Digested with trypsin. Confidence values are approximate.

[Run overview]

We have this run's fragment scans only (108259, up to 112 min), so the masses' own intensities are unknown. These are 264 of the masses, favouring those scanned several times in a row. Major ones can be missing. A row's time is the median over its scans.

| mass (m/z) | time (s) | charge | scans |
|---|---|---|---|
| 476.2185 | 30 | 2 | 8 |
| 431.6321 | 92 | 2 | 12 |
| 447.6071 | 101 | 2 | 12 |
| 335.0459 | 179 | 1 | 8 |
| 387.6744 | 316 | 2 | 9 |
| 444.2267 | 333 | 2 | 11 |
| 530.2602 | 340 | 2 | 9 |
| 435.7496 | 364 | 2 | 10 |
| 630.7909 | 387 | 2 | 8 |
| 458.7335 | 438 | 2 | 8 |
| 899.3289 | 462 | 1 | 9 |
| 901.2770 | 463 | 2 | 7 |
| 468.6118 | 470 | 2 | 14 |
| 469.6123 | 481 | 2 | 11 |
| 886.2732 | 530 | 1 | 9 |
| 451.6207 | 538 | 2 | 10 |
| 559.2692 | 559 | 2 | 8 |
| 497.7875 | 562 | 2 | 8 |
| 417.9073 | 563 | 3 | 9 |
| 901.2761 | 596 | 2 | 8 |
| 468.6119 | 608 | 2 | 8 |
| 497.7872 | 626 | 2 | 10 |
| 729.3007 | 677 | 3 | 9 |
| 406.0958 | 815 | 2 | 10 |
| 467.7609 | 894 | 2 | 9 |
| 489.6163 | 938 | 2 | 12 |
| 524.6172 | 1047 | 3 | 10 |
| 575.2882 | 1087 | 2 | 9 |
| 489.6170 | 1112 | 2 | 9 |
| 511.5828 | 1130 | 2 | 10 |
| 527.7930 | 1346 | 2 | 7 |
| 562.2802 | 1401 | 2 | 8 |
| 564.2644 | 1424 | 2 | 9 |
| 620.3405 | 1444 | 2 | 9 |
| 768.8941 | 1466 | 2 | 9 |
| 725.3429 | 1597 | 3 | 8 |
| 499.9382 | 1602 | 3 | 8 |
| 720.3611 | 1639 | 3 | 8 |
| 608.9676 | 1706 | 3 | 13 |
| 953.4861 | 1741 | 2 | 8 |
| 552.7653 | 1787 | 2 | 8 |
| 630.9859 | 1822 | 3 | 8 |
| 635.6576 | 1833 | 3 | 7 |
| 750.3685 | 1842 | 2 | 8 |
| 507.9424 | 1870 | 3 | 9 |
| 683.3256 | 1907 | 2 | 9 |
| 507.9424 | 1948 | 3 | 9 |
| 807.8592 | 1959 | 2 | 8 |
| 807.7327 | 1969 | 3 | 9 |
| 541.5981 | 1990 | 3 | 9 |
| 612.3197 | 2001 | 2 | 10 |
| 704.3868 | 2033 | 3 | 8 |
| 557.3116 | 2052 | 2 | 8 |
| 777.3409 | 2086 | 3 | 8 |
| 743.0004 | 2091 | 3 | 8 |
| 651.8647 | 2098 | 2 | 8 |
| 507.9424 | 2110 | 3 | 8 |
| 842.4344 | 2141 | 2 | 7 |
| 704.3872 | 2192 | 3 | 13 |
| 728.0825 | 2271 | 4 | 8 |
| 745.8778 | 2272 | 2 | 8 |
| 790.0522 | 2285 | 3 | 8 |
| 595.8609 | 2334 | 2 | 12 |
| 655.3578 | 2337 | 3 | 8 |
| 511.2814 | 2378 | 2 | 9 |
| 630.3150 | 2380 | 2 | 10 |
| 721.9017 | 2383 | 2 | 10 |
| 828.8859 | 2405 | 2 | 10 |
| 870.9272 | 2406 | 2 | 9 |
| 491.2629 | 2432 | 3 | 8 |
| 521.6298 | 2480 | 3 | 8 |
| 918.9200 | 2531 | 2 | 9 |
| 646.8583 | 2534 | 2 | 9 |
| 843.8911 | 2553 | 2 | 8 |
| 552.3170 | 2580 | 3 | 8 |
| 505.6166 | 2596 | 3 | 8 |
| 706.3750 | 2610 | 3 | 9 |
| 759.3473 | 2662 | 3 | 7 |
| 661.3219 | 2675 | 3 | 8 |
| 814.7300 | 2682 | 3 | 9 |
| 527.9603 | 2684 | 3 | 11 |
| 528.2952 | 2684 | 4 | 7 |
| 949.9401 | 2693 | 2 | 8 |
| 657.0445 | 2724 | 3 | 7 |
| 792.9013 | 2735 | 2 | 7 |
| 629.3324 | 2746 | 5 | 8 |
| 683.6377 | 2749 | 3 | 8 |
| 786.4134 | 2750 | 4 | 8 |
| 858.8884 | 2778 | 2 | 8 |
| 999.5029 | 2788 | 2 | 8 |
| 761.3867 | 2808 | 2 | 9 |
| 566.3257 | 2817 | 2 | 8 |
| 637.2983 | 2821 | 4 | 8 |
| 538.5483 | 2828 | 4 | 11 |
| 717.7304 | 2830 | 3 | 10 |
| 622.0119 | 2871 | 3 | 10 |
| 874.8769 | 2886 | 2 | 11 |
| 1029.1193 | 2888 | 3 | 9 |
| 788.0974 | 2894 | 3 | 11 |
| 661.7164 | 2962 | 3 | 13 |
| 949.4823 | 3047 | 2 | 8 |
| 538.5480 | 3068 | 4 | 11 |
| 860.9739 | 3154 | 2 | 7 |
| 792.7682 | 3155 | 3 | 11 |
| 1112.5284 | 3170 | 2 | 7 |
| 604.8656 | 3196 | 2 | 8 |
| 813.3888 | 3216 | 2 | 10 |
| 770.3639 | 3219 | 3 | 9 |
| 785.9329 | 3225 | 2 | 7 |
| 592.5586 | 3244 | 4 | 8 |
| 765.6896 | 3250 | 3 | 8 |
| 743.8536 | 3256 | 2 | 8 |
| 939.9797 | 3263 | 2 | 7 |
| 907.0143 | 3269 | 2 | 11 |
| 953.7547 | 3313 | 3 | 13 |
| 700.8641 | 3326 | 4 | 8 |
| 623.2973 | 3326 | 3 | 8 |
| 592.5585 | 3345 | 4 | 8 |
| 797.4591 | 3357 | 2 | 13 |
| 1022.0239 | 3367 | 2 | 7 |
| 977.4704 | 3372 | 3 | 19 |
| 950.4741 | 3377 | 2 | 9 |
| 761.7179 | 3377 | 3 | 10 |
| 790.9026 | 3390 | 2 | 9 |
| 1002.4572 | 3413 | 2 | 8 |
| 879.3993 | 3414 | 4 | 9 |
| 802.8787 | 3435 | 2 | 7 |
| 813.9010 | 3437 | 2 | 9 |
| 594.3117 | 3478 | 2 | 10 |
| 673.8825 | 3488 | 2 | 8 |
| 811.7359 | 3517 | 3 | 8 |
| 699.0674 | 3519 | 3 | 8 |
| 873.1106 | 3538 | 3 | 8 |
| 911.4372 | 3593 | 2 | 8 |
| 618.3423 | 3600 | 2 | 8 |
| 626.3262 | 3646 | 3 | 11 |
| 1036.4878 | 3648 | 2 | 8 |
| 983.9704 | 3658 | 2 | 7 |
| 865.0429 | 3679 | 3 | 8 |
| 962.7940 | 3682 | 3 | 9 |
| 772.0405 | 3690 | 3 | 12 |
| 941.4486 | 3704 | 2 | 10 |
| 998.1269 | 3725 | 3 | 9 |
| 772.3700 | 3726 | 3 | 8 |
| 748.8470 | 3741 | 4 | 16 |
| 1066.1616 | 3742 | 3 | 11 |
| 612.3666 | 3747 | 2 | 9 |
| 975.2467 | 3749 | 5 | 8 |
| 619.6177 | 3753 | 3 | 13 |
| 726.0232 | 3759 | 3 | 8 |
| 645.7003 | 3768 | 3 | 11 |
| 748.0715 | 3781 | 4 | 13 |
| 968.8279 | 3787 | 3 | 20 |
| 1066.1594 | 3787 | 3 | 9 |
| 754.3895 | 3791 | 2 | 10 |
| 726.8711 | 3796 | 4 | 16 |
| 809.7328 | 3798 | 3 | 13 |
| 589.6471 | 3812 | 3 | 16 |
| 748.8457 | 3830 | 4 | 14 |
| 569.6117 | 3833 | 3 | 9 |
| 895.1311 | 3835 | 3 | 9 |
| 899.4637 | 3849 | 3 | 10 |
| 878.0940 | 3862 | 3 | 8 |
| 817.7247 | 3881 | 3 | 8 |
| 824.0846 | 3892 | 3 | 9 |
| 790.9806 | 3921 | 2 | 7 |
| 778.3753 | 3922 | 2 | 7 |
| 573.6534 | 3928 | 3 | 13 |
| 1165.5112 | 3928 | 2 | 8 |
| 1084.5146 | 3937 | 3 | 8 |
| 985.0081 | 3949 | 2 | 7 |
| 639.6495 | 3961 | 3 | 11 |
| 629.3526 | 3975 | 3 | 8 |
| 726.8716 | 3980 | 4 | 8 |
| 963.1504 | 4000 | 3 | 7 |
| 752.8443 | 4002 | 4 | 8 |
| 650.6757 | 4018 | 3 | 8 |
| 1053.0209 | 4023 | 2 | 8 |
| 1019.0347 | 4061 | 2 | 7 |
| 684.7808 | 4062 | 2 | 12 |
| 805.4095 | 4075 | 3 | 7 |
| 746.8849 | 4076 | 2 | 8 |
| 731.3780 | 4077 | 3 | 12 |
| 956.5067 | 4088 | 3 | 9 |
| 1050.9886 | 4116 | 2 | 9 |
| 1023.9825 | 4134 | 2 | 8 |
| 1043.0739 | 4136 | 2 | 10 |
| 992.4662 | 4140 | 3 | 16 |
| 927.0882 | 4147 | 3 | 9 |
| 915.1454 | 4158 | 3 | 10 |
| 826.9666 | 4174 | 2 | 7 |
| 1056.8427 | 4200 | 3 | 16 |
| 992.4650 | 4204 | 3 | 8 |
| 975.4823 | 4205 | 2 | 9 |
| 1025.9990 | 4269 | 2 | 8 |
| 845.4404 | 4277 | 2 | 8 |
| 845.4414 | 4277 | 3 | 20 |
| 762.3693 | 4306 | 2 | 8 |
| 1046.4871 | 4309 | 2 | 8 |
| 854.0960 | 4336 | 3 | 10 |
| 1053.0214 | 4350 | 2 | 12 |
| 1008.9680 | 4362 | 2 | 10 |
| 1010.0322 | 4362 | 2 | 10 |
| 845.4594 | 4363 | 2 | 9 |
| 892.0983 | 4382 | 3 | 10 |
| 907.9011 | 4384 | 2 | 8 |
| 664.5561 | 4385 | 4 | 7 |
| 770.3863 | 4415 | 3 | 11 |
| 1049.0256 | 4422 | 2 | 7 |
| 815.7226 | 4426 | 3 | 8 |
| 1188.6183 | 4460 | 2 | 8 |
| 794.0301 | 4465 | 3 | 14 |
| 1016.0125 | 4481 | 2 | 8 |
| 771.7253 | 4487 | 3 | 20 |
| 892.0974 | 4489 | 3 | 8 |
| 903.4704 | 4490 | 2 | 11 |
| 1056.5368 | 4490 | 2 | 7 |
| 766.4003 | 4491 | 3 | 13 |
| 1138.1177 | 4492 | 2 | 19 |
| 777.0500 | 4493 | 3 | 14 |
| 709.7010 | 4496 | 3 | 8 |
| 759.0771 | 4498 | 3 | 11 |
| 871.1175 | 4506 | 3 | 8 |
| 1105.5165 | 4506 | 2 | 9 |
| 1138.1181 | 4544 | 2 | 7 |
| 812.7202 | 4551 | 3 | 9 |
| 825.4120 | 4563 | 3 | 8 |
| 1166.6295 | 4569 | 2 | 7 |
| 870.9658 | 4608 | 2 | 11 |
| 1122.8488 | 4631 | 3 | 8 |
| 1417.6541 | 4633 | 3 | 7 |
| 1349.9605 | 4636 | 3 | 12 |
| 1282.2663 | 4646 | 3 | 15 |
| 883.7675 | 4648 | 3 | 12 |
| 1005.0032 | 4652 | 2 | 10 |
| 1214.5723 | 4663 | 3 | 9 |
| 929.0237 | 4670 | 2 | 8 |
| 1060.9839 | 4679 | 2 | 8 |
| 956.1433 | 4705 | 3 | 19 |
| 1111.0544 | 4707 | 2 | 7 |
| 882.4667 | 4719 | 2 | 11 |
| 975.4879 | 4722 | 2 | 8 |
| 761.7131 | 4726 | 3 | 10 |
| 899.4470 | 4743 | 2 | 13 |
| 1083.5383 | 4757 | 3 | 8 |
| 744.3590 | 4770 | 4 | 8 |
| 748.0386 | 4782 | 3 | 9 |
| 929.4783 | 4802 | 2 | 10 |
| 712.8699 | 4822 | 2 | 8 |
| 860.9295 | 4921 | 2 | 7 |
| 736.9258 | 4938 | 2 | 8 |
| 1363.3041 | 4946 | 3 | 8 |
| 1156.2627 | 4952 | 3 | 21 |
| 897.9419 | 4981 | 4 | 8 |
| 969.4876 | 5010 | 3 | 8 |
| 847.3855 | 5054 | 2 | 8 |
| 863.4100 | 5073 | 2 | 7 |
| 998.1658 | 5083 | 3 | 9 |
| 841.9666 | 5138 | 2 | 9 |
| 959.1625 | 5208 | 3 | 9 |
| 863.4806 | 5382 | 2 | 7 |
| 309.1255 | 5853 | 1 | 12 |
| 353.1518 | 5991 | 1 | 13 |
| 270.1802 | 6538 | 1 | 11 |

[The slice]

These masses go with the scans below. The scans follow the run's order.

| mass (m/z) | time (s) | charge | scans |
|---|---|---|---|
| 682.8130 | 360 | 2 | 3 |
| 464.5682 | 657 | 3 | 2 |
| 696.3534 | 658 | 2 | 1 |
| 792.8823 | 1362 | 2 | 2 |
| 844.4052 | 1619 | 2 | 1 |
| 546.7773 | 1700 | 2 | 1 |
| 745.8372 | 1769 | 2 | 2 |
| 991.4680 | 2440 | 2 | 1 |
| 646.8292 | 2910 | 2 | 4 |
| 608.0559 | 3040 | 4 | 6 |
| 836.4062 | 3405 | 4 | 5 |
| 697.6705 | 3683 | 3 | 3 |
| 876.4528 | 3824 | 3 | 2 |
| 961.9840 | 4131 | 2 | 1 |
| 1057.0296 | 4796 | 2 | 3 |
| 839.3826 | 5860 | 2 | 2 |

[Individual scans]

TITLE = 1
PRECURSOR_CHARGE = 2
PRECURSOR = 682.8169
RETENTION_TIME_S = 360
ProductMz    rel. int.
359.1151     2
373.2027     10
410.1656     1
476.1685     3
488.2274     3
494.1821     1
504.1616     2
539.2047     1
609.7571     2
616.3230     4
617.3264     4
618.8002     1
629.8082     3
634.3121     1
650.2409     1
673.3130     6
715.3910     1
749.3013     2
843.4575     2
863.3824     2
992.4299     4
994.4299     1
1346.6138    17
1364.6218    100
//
Annotation:
1364.62 precursor
373.20 y3
616.32 y5
992.43 b9
488.23 y4
504.16 b5-H2O
609.76 b11²⁺
359.12 b4
749.30 b7
843.46 y7
650.24 b6
715.39 y6
Ranked matches:
  EGGDYQVKDPEK: very high, 99%

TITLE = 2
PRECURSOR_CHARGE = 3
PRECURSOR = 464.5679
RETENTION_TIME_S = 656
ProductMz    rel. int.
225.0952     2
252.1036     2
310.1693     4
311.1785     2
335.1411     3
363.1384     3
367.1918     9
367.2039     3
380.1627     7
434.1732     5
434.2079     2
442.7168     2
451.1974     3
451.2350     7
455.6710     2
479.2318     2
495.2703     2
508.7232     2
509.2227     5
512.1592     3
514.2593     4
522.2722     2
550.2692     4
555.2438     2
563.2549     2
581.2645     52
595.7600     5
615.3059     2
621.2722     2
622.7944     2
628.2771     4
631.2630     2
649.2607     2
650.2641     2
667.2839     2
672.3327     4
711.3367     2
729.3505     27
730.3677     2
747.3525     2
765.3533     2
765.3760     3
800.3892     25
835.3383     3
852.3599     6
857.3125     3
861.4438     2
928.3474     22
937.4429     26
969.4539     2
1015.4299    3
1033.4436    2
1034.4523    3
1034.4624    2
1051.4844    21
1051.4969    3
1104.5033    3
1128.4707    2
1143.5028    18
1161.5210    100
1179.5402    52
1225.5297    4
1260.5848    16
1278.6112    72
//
Annotation:
1161.52 y11-H2O
1278.61 y12
581.26 y11-H2O²⁺
1179.54 y11
729.35 y7
937.44 y9
800.39 y8
1260.58 y12-H2O
367.19 y3
380.16 int QNH
514.26 y4
672.33 y6
310.17 y2
1051.50 y10
451.20 int QNHA
615.31 y5
479.23 int VQNH
711.34 y7-H2O
1034.46 y10-NH3
Ranked matches:
  LVQNHAGGTFGYK: low, 50%
  IVQNHAGGTFGYK: low, 50%

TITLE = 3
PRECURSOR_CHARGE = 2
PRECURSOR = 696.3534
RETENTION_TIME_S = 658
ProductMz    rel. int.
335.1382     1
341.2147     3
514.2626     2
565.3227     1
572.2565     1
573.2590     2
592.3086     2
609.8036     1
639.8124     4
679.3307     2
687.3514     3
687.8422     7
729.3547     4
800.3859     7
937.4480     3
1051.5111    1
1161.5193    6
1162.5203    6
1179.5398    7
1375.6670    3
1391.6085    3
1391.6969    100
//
Annotation:
1391.70 precursor
1179.54 y11
800.39 y8
687.84 precursor-NH3²⁺
1162.52 y11-NH3
1161.52 y11-H2O
639.81 y12²⁺
729.35 y7
937.45 y9
341.21 b3
687.35 precursor-H2O²⁺
592.31 b5
514.26 y4
1051.51 y10
Ranked matches:
  LVQNHAGGTFGYK: low, 50%
  IVQNHAGGTFGYK: low, 50%

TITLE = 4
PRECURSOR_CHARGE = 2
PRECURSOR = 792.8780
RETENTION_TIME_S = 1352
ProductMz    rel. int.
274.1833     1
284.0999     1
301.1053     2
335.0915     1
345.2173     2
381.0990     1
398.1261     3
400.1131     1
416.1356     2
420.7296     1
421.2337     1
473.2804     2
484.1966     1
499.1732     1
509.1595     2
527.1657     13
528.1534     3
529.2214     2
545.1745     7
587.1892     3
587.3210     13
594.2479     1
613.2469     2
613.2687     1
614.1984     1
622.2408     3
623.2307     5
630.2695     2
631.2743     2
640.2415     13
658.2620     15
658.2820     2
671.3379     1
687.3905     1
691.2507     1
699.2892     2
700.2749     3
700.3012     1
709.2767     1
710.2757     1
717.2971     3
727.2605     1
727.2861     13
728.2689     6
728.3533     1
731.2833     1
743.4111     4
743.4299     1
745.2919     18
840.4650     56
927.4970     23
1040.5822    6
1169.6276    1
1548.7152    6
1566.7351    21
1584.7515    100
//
Annotation:
1584.75 precursor
840.47 y8
927.50 y9
745.29 b7
658.26 b6
727.29 b7-H2O
640.24 b6-H2O
587.32 y5
527.17 b5-H2O
545.17 b5
728.27 b7-NH3
1040.58 y10
743.41 y7
528.15 b5-NH3
717.30 a7
398.13 b4-H2O
345.22 y3
630.27 a6
416.14 b4
473.28 y4
671.34 y13²⁺
1169.63 y11
421.23 y8²⁺ isotope
420.73 y8²⁺
728.35 y14²⁺
274.18 y2
Ranked matches:
  ENGDELSPGVNQAVR: very high, 99%

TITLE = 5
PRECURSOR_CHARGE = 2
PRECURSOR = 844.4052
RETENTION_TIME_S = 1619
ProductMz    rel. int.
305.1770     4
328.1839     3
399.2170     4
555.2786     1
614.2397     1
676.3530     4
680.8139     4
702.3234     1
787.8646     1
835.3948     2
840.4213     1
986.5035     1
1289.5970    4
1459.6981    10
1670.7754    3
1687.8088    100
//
Annotation:
1687.81 precursor
1459.70 y13
676.35 y6
305.18 y3
1289.60 y11
399.22 b4
680.81 y12²⁺
328.18 b3
835.39 precursor-H2O²⁺
702.32 b7
986.50 y8
787.86 y14²⁺
555.28 b6-H2O
Ranked matches:
  LDVASSEFYNKETGK: very high, 99%

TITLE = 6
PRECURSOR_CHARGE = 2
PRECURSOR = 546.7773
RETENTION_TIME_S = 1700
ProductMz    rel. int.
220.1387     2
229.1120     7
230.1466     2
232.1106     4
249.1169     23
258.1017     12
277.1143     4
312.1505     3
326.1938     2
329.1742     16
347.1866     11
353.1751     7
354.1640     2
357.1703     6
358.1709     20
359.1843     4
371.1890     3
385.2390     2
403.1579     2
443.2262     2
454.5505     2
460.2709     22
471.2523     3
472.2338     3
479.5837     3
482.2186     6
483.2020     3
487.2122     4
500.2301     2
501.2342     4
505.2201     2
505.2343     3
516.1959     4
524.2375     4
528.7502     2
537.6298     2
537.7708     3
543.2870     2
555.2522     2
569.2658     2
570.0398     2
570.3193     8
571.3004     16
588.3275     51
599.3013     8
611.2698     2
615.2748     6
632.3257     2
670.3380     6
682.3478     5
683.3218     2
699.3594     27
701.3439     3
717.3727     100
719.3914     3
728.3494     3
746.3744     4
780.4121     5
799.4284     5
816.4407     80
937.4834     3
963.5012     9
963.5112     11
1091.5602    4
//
Annotation:
717.37 y6
816.44 y7
588.33 y5
699.36 y6-H2O
249.12 a2
460.27 y4
358.17 b3-H2O
329.17 y3-H2O
571.30 y5-NH3
347.19 y3
963.51 y8
570.32 y5-H2O
615.27 b5-H2O
799.43 y7-NH3
277.11 b2
487.21 b4-H2O
746.37 b6
359.18 y6²⁺
728.35 b6-H2O
537.77 precursor-H2O²⁺
371.19 int EQL
505.23 b4
500.23 int EQLE
Ranked matches:
  EFVEQLEAK: very high, 99%

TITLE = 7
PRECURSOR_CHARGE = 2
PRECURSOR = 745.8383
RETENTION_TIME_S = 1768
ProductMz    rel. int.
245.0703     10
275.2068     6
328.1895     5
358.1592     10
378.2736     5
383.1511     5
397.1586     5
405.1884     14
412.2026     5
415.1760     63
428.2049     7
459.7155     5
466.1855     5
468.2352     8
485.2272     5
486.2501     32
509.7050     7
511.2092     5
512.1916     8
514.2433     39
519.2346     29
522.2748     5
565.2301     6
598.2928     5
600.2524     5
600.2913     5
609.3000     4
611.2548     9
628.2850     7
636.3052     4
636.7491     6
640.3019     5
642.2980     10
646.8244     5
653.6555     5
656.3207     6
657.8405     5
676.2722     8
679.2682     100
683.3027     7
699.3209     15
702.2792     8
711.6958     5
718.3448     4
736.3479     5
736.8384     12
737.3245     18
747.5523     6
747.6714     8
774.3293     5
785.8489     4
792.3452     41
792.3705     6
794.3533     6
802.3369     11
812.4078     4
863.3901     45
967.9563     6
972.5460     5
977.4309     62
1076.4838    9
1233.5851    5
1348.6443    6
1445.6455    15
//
Annotation:
679.27 y5
415.18 b4
977.43 y8
863.39 y7
792.35 y6
514.24 b5
486.25 a5
519.23 y4
737.32 precursor-NH3²⁺
699.32 b7
405.19 y3
736.84 precursor-H2O²⁺
358.16 int LED
611.25 b6-NH3
1076.48 y9
628.29 b6
774.33 y6-H2O
600.29 a6
812.41 b8
Ranked matches:
  GLEDVNAIC(cam)NEEK: very high, 99%

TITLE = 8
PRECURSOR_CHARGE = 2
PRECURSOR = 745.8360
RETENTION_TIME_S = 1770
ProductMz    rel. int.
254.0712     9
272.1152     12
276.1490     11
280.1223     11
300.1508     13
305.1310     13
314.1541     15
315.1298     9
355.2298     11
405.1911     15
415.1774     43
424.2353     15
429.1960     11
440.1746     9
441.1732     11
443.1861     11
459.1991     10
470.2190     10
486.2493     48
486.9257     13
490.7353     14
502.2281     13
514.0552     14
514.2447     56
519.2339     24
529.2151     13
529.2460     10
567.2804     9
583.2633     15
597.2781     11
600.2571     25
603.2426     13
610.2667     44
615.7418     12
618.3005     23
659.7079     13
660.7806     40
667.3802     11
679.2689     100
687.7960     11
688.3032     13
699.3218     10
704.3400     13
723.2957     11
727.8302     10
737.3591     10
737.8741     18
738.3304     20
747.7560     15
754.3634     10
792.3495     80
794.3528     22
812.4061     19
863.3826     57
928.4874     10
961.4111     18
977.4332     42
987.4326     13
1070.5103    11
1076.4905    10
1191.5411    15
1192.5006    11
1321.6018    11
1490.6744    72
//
Same precursor as scan 7 and at about the same time. Recurring here: scan 7's b8, y3, y4, y5, y6, y7, y8 and y9.
Annotation:
679.27 y5
792.35 y6
863.38 y7
514.24 b5
486.25 a5
610.27 b6-H2O
415.18 b4
977.43 y8
660.78 y11²⁺
519.23 y4
812.41 b8
405.19 y3
300.15 b3
276.15 y2
699.32 b7
459.20 int NAIC(cam)
1076.49 y9
Ranked matches:
  GLEDVNAIC(cam)NEEK: very high, 99%

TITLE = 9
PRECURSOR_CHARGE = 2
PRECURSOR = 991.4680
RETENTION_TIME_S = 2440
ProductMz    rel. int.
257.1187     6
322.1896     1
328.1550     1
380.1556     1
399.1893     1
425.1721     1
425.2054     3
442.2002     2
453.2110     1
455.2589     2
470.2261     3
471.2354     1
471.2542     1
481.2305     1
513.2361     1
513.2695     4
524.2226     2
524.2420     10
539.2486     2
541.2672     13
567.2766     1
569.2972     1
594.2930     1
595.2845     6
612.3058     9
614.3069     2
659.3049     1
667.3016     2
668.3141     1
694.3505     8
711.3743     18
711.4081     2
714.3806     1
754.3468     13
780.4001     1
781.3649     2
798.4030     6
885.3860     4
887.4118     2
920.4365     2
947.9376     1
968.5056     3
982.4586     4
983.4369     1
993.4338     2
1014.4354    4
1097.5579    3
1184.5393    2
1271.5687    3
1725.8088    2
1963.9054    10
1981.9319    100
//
Annotation:
1981.93 precursor
711.37 b9
541.27 b7
754.35 y6
524.24 b7-NH3
612.31 b8
694.35 b9-NH3
595.28 b8-NH3
798.40 b10
257.12 b3
885.39 y7
982.46 precursor-H2O²⁺
1014.44 y8
1271.57 y11
968.51 b12
425.21 y3
1097.56 b13
1725.81 y17
920.44 y18²⁺
539.25 y4
1184.54 y10
781.36 b10-NH3
442.20 b6
667.30 y5
594.29 b8-H2O
425.17 b6-NH3
780.40 b10-H2O
328.16 b4
Ranked matches:
  AANAGGVAVSGLEMSQNSYR: very high, 99%

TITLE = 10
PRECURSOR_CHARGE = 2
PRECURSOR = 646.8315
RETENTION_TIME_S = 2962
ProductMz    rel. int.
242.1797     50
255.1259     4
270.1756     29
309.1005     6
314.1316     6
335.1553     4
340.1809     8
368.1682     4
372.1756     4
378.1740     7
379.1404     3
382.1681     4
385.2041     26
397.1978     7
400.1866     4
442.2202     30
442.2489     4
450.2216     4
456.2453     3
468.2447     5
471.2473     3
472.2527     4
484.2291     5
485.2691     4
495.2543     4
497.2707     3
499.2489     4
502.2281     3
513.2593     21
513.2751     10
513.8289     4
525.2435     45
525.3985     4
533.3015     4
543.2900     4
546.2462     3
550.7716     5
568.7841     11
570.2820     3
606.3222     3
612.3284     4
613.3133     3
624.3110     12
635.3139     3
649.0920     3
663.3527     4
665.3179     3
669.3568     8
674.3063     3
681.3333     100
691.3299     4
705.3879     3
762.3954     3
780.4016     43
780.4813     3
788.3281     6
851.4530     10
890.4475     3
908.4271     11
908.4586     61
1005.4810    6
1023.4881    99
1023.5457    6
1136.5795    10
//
Annotation:
681.33 y6
1023.49 y10
908.46 y9
242.18 a2
525.24 y4
780.40 y7
442.22 b4
270.18 b2
385.20 b3
513.26 b5
624.31 y5
568.78 y11²⁺
851.45 y8
1136.58 y11
669.36 b7
378.17 y3
1005.48 y10-H2O
485.27 a5
495.25 b5-H2O
612.33 b6
379.14 int FC(cam)A
Ranked matches:
  (cam)-VLDGAVGVFC(cam)AK: high, 85%
  anything else: very low, 15%

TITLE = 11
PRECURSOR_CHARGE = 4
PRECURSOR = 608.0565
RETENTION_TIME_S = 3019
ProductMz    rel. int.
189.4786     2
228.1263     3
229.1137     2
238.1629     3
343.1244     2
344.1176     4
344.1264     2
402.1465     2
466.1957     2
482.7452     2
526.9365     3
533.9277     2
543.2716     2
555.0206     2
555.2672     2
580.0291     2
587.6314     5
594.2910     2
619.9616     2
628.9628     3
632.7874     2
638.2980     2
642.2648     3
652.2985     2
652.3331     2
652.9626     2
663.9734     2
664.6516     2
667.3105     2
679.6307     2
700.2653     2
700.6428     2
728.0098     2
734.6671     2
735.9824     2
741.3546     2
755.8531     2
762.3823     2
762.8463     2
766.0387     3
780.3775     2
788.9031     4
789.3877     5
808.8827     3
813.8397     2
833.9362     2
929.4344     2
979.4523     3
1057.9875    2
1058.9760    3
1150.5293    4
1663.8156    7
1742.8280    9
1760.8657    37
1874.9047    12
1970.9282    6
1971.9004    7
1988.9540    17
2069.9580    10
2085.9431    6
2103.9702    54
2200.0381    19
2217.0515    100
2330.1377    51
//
Annotation:
2217.05 y18
2103.97 y17
2330.14 y19
1760.87 y14
2200.04 y18-NH3
1988.95 y16
1874.90 y15
1742.83 y14-H2O
1971.90 y16-NH3
1663.82 y13
2085.94 y17-H2O
1970.93 y16-H2O
587.63 y14³⁺
788.90 y12²⁺
344.12 int DNN
482.75 y7²⁺
652.33 b6-NH3
555.27 y13³⁺
929.43 y15-NH3²⁺
594.29 y4
555.02 y18⁴⁺
780.38 y12-NH3²⁺
Ranked matches:
  VLLDNNPSPTREEVRDWFNK: high, 90%

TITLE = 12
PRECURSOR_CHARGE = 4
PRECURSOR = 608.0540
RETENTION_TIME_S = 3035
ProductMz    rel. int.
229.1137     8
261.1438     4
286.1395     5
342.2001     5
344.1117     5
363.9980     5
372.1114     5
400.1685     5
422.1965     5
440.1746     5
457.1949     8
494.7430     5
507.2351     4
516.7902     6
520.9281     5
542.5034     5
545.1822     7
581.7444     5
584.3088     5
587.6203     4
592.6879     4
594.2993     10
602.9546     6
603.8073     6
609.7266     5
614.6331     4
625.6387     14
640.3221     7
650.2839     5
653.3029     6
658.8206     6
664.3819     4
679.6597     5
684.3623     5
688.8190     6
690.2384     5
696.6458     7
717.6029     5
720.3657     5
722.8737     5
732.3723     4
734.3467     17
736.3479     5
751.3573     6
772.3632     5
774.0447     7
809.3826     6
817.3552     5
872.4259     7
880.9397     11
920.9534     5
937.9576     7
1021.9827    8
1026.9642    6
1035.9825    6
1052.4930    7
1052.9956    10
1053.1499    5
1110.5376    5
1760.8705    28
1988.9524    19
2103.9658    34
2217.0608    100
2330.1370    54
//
The same precursor as scan 11 and at about the same time. Shared peaks include scan 11's y4, y14, y14³⁺, y16, y17, y18 and y19.
Annotation:
2217.06 y18
2330.14 y19
2103.97 y17
1760.87 y14
1988.95 y16
625.64 y15³⁺
880.94 y14²⁺
1053.00 y17²⁺ isotope
594.30 y4
937.96 y15²⁺
872.43 y14-NH3²⁺
1052.49 y17²⁺
603.81 precursor-NH3⁴⁺
286.14 int SPT
342.20 int LLD
587.62 y14³⁺
Ranked matches:
  VLLDNNPSPTREEVRDWFNK: high, 90%

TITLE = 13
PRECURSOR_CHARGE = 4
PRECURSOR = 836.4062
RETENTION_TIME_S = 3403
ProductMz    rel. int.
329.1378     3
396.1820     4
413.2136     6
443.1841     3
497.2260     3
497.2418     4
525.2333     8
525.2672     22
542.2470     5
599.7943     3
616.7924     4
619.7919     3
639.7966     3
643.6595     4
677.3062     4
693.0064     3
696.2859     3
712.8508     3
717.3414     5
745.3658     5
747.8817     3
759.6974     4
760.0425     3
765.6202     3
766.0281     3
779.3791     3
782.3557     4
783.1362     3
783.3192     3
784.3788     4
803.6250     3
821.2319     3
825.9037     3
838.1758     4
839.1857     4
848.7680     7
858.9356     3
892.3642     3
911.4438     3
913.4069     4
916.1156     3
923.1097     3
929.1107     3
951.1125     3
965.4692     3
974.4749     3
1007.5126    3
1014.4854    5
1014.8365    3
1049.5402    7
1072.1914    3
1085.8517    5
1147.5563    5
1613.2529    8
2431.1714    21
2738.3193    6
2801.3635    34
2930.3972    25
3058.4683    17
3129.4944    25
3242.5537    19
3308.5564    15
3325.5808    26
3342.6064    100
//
Annotation:
3342.61 precursor
2801.36 y27
3129.49 y30
2930.40 y28
525.27 y10²⁺
3058.47 y29
1613.25 y31-H2O²⁺
525.23 b5-NH3
1049.54 y10
413.21 b4
745.37 y21³⁺
542.25 b5
1147.56 b22²⁺
782.36 b8-H2O
396.18 b4-NH3
643.66 y18³⁺
443.18 int NAQE
783.14 y30⁴⁺
696.29 b7-NH3
783.32 b8-NH3
Ranked matches:
  VNAQEGNSLPVSAFKDYVDGTTPSGAAAYEKR: low, 60%
  anything else: low, 40%

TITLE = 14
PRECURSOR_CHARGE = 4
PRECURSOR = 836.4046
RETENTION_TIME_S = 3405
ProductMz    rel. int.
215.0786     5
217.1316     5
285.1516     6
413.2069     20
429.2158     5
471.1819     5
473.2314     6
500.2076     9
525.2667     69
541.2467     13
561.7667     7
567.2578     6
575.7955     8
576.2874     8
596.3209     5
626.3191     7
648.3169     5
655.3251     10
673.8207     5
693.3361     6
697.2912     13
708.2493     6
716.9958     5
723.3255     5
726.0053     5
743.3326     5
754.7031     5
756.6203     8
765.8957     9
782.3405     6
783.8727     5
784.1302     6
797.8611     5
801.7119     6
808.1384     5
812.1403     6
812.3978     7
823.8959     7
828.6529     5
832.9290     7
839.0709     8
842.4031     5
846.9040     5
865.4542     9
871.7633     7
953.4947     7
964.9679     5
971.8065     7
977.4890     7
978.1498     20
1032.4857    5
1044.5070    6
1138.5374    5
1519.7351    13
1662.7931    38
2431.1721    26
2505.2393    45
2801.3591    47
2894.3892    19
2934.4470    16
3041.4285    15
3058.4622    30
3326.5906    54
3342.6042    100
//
Annotation:
3342.60 precursor
525.27 y10²⁺
2801.36 y27
3058.46 y29
413.21 b4
2894.39 b29-NH3
3041.43 y29-NH3
865.45 y8
575.80 y11²⁺
626.32 y12²⁺
977.49 y28³⁺
285.15 b3
782.34 b8-H2O
964.97 y18²⁺
1138.54 b22-H2O²⁺
Ranked matches:
  VNAQEGNSLPVSAFKDYVDGTTPSGAAAYEKR: high, 90%

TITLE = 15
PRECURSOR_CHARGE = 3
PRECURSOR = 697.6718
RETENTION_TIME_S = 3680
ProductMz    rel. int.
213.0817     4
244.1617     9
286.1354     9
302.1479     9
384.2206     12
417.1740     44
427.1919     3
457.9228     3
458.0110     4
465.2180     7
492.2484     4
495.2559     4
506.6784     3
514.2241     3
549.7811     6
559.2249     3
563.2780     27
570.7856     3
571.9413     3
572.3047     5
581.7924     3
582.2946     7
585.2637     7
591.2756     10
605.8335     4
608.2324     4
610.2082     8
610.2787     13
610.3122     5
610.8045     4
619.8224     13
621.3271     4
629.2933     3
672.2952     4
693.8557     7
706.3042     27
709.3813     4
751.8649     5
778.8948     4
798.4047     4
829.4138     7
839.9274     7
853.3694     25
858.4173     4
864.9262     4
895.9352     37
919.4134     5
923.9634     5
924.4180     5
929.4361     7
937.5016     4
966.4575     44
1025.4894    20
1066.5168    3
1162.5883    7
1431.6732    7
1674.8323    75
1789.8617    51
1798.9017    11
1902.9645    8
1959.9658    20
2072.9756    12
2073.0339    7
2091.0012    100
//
Annotation:
2091.00 precursor
1674.83 y15
1789.86 y16
966.46 y8
417.17 b4
563.28 b11²⁺
706.30 y6
853.37 y7
1959.97 y18
619.82 b12²⁺
384.22 int PASK
591.28 y5
302.15 b3
244.16 y2
286.14 int GID
1902.96 y17
929.44 b9
585.26 b6
829.41 y15-NH3²⁺
1162.59 y10
465.22 b9²⁺
924.42 b17²⁺
572.30 int PVLFD
610.31 int PASKEP
610.80 b12-H2O²⁺
672.30 b7
858.42 b16-NH3²⁺
581.79 y10²⁺
427.19 y7²⁺
514.22 b5
Ranked matches:
  MGIDPASKEPVLFDMTDPK: very high, 99%

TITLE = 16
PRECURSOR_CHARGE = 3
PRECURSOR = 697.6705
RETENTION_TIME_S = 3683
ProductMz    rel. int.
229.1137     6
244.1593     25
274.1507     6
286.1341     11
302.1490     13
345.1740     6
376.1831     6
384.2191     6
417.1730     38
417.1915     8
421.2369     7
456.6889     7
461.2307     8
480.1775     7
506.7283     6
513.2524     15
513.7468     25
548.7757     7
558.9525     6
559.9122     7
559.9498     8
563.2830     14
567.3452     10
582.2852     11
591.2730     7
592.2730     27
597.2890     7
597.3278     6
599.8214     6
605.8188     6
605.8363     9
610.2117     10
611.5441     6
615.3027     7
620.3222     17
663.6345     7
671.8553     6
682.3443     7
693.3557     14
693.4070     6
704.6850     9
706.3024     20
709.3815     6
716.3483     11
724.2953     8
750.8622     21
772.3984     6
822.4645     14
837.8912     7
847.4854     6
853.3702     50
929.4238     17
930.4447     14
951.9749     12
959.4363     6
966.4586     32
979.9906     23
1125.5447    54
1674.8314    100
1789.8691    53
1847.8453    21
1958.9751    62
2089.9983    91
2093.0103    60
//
The same precursor as scan 15 and at about the same time. Recurring here: scan 15's b11²⁺, y2, y5, y6, y7, y8, y15 and y16.
Annotation:
1674.83 y15
1125.54 b11
1789.87 y16
853.37 y7
417.17 b4
966.46 y8
244.16 y2
513.75 b10²⁺
750.86 b14²⁺
1847.85 b17
706.30 y6
929.42 b9
693.36 b13²⁺
563.28 b11²⁺
302.15 b3
951.97 y17²⁺
591.27 y5
597.29 y16³⁺
376.18 int LFD
384.22 int PASK
345.17 int SKE
Ranked matches:
  MGIDPASKEPVLFDMTDPK: very high, 99%

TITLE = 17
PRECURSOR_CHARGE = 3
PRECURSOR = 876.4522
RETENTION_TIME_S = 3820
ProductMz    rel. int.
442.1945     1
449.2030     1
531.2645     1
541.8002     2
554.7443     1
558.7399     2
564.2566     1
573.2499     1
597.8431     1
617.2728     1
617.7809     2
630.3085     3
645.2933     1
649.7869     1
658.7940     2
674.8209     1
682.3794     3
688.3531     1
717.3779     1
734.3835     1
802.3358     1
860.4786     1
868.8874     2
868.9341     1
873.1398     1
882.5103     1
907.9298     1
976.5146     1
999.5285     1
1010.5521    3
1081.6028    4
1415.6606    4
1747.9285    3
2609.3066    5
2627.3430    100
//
Annotation:
2627.34 precursor
1415.66 b15-H2O
1081.60 y10
630.31 b6
1010.55 y9
682.38 y6
658.79 b14-H2O²⁺
597.84 y11²⁺
442.19 b4-H2O
573.25 b12-NH3²⁺
882.51 y8
999.53 y20²⁺
907.93 b19-H2O²⁺
617.27 b13²⁺
Ranked matches:
  KTDDVAGDGTTTATVLAQSLVHEGLK: high, 90%

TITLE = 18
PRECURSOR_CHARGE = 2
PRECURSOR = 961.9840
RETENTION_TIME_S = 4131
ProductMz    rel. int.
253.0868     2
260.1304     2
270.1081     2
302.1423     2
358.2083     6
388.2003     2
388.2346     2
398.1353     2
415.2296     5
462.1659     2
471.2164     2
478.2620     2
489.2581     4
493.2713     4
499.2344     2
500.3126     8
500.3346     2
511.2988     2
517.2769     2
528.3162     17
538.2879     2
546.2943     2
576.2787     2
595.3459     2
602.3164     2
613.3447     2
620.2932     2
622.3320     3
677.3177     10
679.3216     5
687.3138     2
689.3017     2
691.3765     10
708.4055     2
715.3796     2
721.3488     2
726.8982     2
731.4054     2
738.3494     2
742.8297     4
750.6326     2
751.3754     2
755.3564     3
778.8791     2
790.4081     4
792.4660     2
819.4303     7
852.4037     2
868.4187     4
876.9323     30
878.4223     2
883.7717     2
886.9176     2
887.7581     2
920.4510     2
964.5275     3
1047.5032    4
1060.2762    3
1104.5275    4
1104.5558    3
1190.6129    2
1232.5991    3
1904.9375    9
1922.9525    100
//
Annotation:
1922.95 precursor
876.93 y15²⁺
528.32 b5
691.38 b6
677.32 y6
819.43 b7
358.21 int LPF
415.23 b4
790.41 y7
1104.53 y10
868.42 y15-NH3²⁺
1047.50 y9
489.26 y4
1232.60 y11
620.29 y5
Ranked matches:
  GLPFIYQGQELGMENVK: very high, 99%

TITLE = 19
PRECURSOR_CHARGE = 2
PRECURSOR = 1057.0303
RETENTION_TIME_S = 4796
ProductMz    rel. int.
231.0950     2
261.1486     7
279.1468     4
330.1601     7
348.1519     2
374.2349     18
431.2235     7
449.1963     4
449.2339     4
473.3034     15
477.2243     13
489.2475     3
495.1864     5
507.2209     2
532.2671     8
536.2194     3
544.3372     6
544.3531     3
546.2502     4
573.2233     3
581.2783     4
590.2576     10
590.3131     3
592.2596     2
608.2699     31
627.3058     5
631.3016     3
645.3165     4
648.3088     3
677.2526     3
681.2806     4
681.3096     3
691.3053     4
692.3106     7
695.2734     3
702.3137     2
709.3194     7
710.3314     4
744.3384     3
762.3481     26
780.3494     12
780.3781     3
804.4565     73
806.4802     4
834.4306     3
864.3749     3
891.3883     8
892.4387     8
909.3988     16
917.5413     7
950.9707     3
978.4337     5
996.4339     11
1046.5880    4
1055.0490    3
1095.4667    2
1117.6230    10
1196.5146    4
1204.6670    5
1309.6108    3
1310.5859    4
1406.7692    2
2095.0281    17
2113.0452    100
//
Annotation:
2113.05 precursor
804.46 y7
608.27 b5
762.35 b7-H2O
374.23 y3
909.40 b8
473.30 y4
780.35 b7
996.43 b9
590.26 b5-H2O
1117.62 y10
892.44 y16²⁺
891.39 b8-H2O
917.54 y8
330.16 b3
431.22 int PYAV
709.32 b6
978.43 b9-H2O
1204.67 y11
495.19 int DFMT
1196.51 b11
691.31 b6-H2O
1046.59 y9
544.35 y5
1309.61 b12
Ranked matches:
  TIDFMTAESAEIPYAVLNK: very high, 99%

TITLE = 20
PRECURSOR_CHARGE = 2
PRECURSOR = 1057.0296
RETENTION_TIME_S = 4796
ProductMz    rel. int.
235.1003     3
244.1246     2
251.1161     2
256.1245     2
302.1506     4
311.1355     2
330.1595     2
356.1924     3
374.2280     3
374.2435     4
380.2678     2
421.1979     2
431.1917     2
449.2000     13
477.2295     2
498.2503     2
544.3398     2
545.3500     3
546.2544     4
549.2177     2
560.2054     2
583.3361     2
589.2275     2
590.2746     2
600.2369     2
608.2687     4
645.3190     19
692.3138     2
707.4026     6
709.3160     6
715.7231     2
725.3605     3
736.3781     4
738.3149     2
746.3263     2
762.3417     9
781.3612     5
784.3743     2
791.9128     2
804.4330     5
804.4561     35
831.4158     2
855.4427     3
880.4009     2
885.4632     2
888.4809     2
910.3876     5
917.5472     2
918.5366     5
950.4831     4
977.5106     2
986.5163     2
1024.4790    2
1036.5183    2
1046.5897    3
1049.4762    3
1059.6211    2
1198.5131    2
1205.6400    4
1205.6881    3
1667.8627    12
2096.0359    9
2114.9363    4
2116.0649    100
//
The same precursor as scan 19 and at about the same time. Shared peaks include that scan's b3, b5, b6, y5, y7, y8 and y9.
Annotation:
804.46 y7
762.34 b7-H2O
707.40 y6
709.32 b6
608.27 b5
1046.59 y9
477.23 b4
330.16 b3
244.12 y2-NH3
917.55 y8
544.34 y5
Ranked matches:
  TIDFMTAESAEIPYAVLNK: very high, 99%

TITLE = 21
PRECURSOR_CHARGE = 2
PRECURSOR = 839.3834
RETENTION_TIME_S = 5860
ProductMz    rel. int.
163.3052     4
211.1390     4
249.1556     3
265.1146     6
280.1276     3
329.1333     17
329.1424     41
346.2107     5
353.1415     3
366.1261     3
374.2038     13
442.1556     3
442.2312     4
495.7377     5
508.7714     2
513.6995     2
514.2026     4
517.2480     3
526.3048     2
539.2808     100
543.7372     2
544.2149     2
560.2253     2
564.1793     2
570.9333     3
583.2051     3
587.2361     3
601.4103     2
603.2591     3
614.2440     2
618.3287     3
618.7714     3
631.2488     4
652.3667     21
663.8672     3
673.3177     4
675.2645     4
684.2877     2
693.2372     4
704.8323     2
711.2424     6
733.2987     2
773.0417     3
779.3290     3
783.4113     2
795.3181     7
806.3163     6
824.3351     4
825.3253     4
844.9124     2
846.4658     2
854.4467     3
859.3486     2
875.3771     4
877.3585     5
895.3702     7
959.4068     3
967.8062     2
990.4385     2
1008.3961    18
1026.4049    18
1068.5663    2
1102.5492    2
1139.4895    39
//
Annotation:
539.28 y4
1139.49 b10
652.37 y5
1026.40 b9
1008.40 b9-H2O
374.20 int PIY
895.37 b8
711.24 b6
806.32 b7-H2O
265.11 b2
877.36 b8-H2O
824.34 b7
442.23 y3
693.24 b6-H2O
854.45 y7
366.13 int YSD
783.41 y6
Ranked matches:
  TYSDDELAMIPIYF: very high, 99%

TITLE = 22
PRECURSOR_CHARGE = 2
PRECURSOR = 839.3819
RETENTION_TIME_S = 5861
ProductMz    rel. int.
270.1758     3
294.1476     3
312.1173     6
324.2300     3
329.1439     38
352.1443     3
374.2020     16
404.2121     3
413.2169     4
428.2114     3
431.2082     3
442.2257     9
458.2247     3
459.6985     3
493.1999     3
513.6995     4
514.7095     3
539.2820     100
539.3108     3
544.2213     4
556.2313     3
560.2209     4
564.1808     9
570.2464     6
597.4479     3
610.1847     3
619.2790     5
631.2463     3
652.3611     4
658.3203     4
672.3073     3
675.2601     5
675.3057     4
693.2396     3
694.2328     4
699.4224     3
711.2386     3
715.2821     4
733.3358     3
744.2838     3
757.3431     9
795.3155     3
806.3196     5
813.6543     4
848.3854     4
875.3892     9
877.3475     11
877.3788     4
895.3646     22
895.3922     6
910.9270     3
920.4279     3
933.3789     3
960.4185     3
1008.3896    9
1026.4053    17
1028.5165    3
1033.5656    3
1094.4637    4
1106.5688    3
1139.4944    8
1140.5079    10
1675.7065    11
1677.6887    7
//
The same precursor as scan 21 and at about the same time. The peaks in common include that scan's b6, b8, b9, b10, y3, y4 and y5.
Annotation:
539.28 y4
329.14 y2
895.36 b8
1026.41 b9
374.20 int PIY
877.35 b8-H2O
442.23 y3
564.18 b5-H2O
1008.39 b9-H2O
1139.49 b10
806.32 b7-H2O
413.22 int AMIP
652.36 y5
352.14 b3
711.24 b6
693.24 b6-H2O
Ranked matches:
  TYSDDELAMIPIYF: very high, 99%

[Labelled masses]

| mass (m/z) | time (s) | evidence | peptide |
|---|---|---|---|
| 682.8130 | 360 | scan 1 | EGGDYQVKDPEK |
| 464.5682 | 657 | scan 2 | LVQNHAGGTFGYK (I or L uncertain) |
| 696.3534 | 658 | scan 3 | LVQNHAGGTFGYK (I or L uncertain) |
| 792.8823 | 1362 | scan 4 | ENGDELSPGVNQAVR |
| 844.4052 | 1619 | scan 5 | LDVASSEFYNKETGK |
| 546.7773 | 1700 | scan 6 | EFVEQLEAK |
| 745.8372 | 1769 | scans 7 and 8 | GLEDVNAIC(cam)NEEK |
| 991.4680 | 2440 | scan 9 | AANAGGVAVSGLEMSQNSYR |
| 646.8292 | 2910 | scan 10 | (cam)-VLDGAVGVFC(cam)AK |
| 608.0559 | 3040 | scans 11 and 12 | VLLDNNPSPTREEVRDWFNK |
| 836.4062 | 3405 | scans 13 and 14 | VNAQEGNSLPVSAFKDYVDGTTPSGAAAYEKR |
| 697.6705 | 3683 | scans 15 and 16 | MGIDPASKEPVLFDMTDPK |
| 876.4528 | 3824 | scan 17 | KTDDVAGDGTTTATVLAQSLVHEGLK |
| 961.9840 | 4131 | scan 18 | GLPFIYQGQELGMENVK |
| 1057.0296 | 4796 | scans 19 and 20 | TIDFMTAESAEIPYAVLNK |
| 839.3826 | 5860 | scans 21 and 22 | TYSDDELAMIPIYF |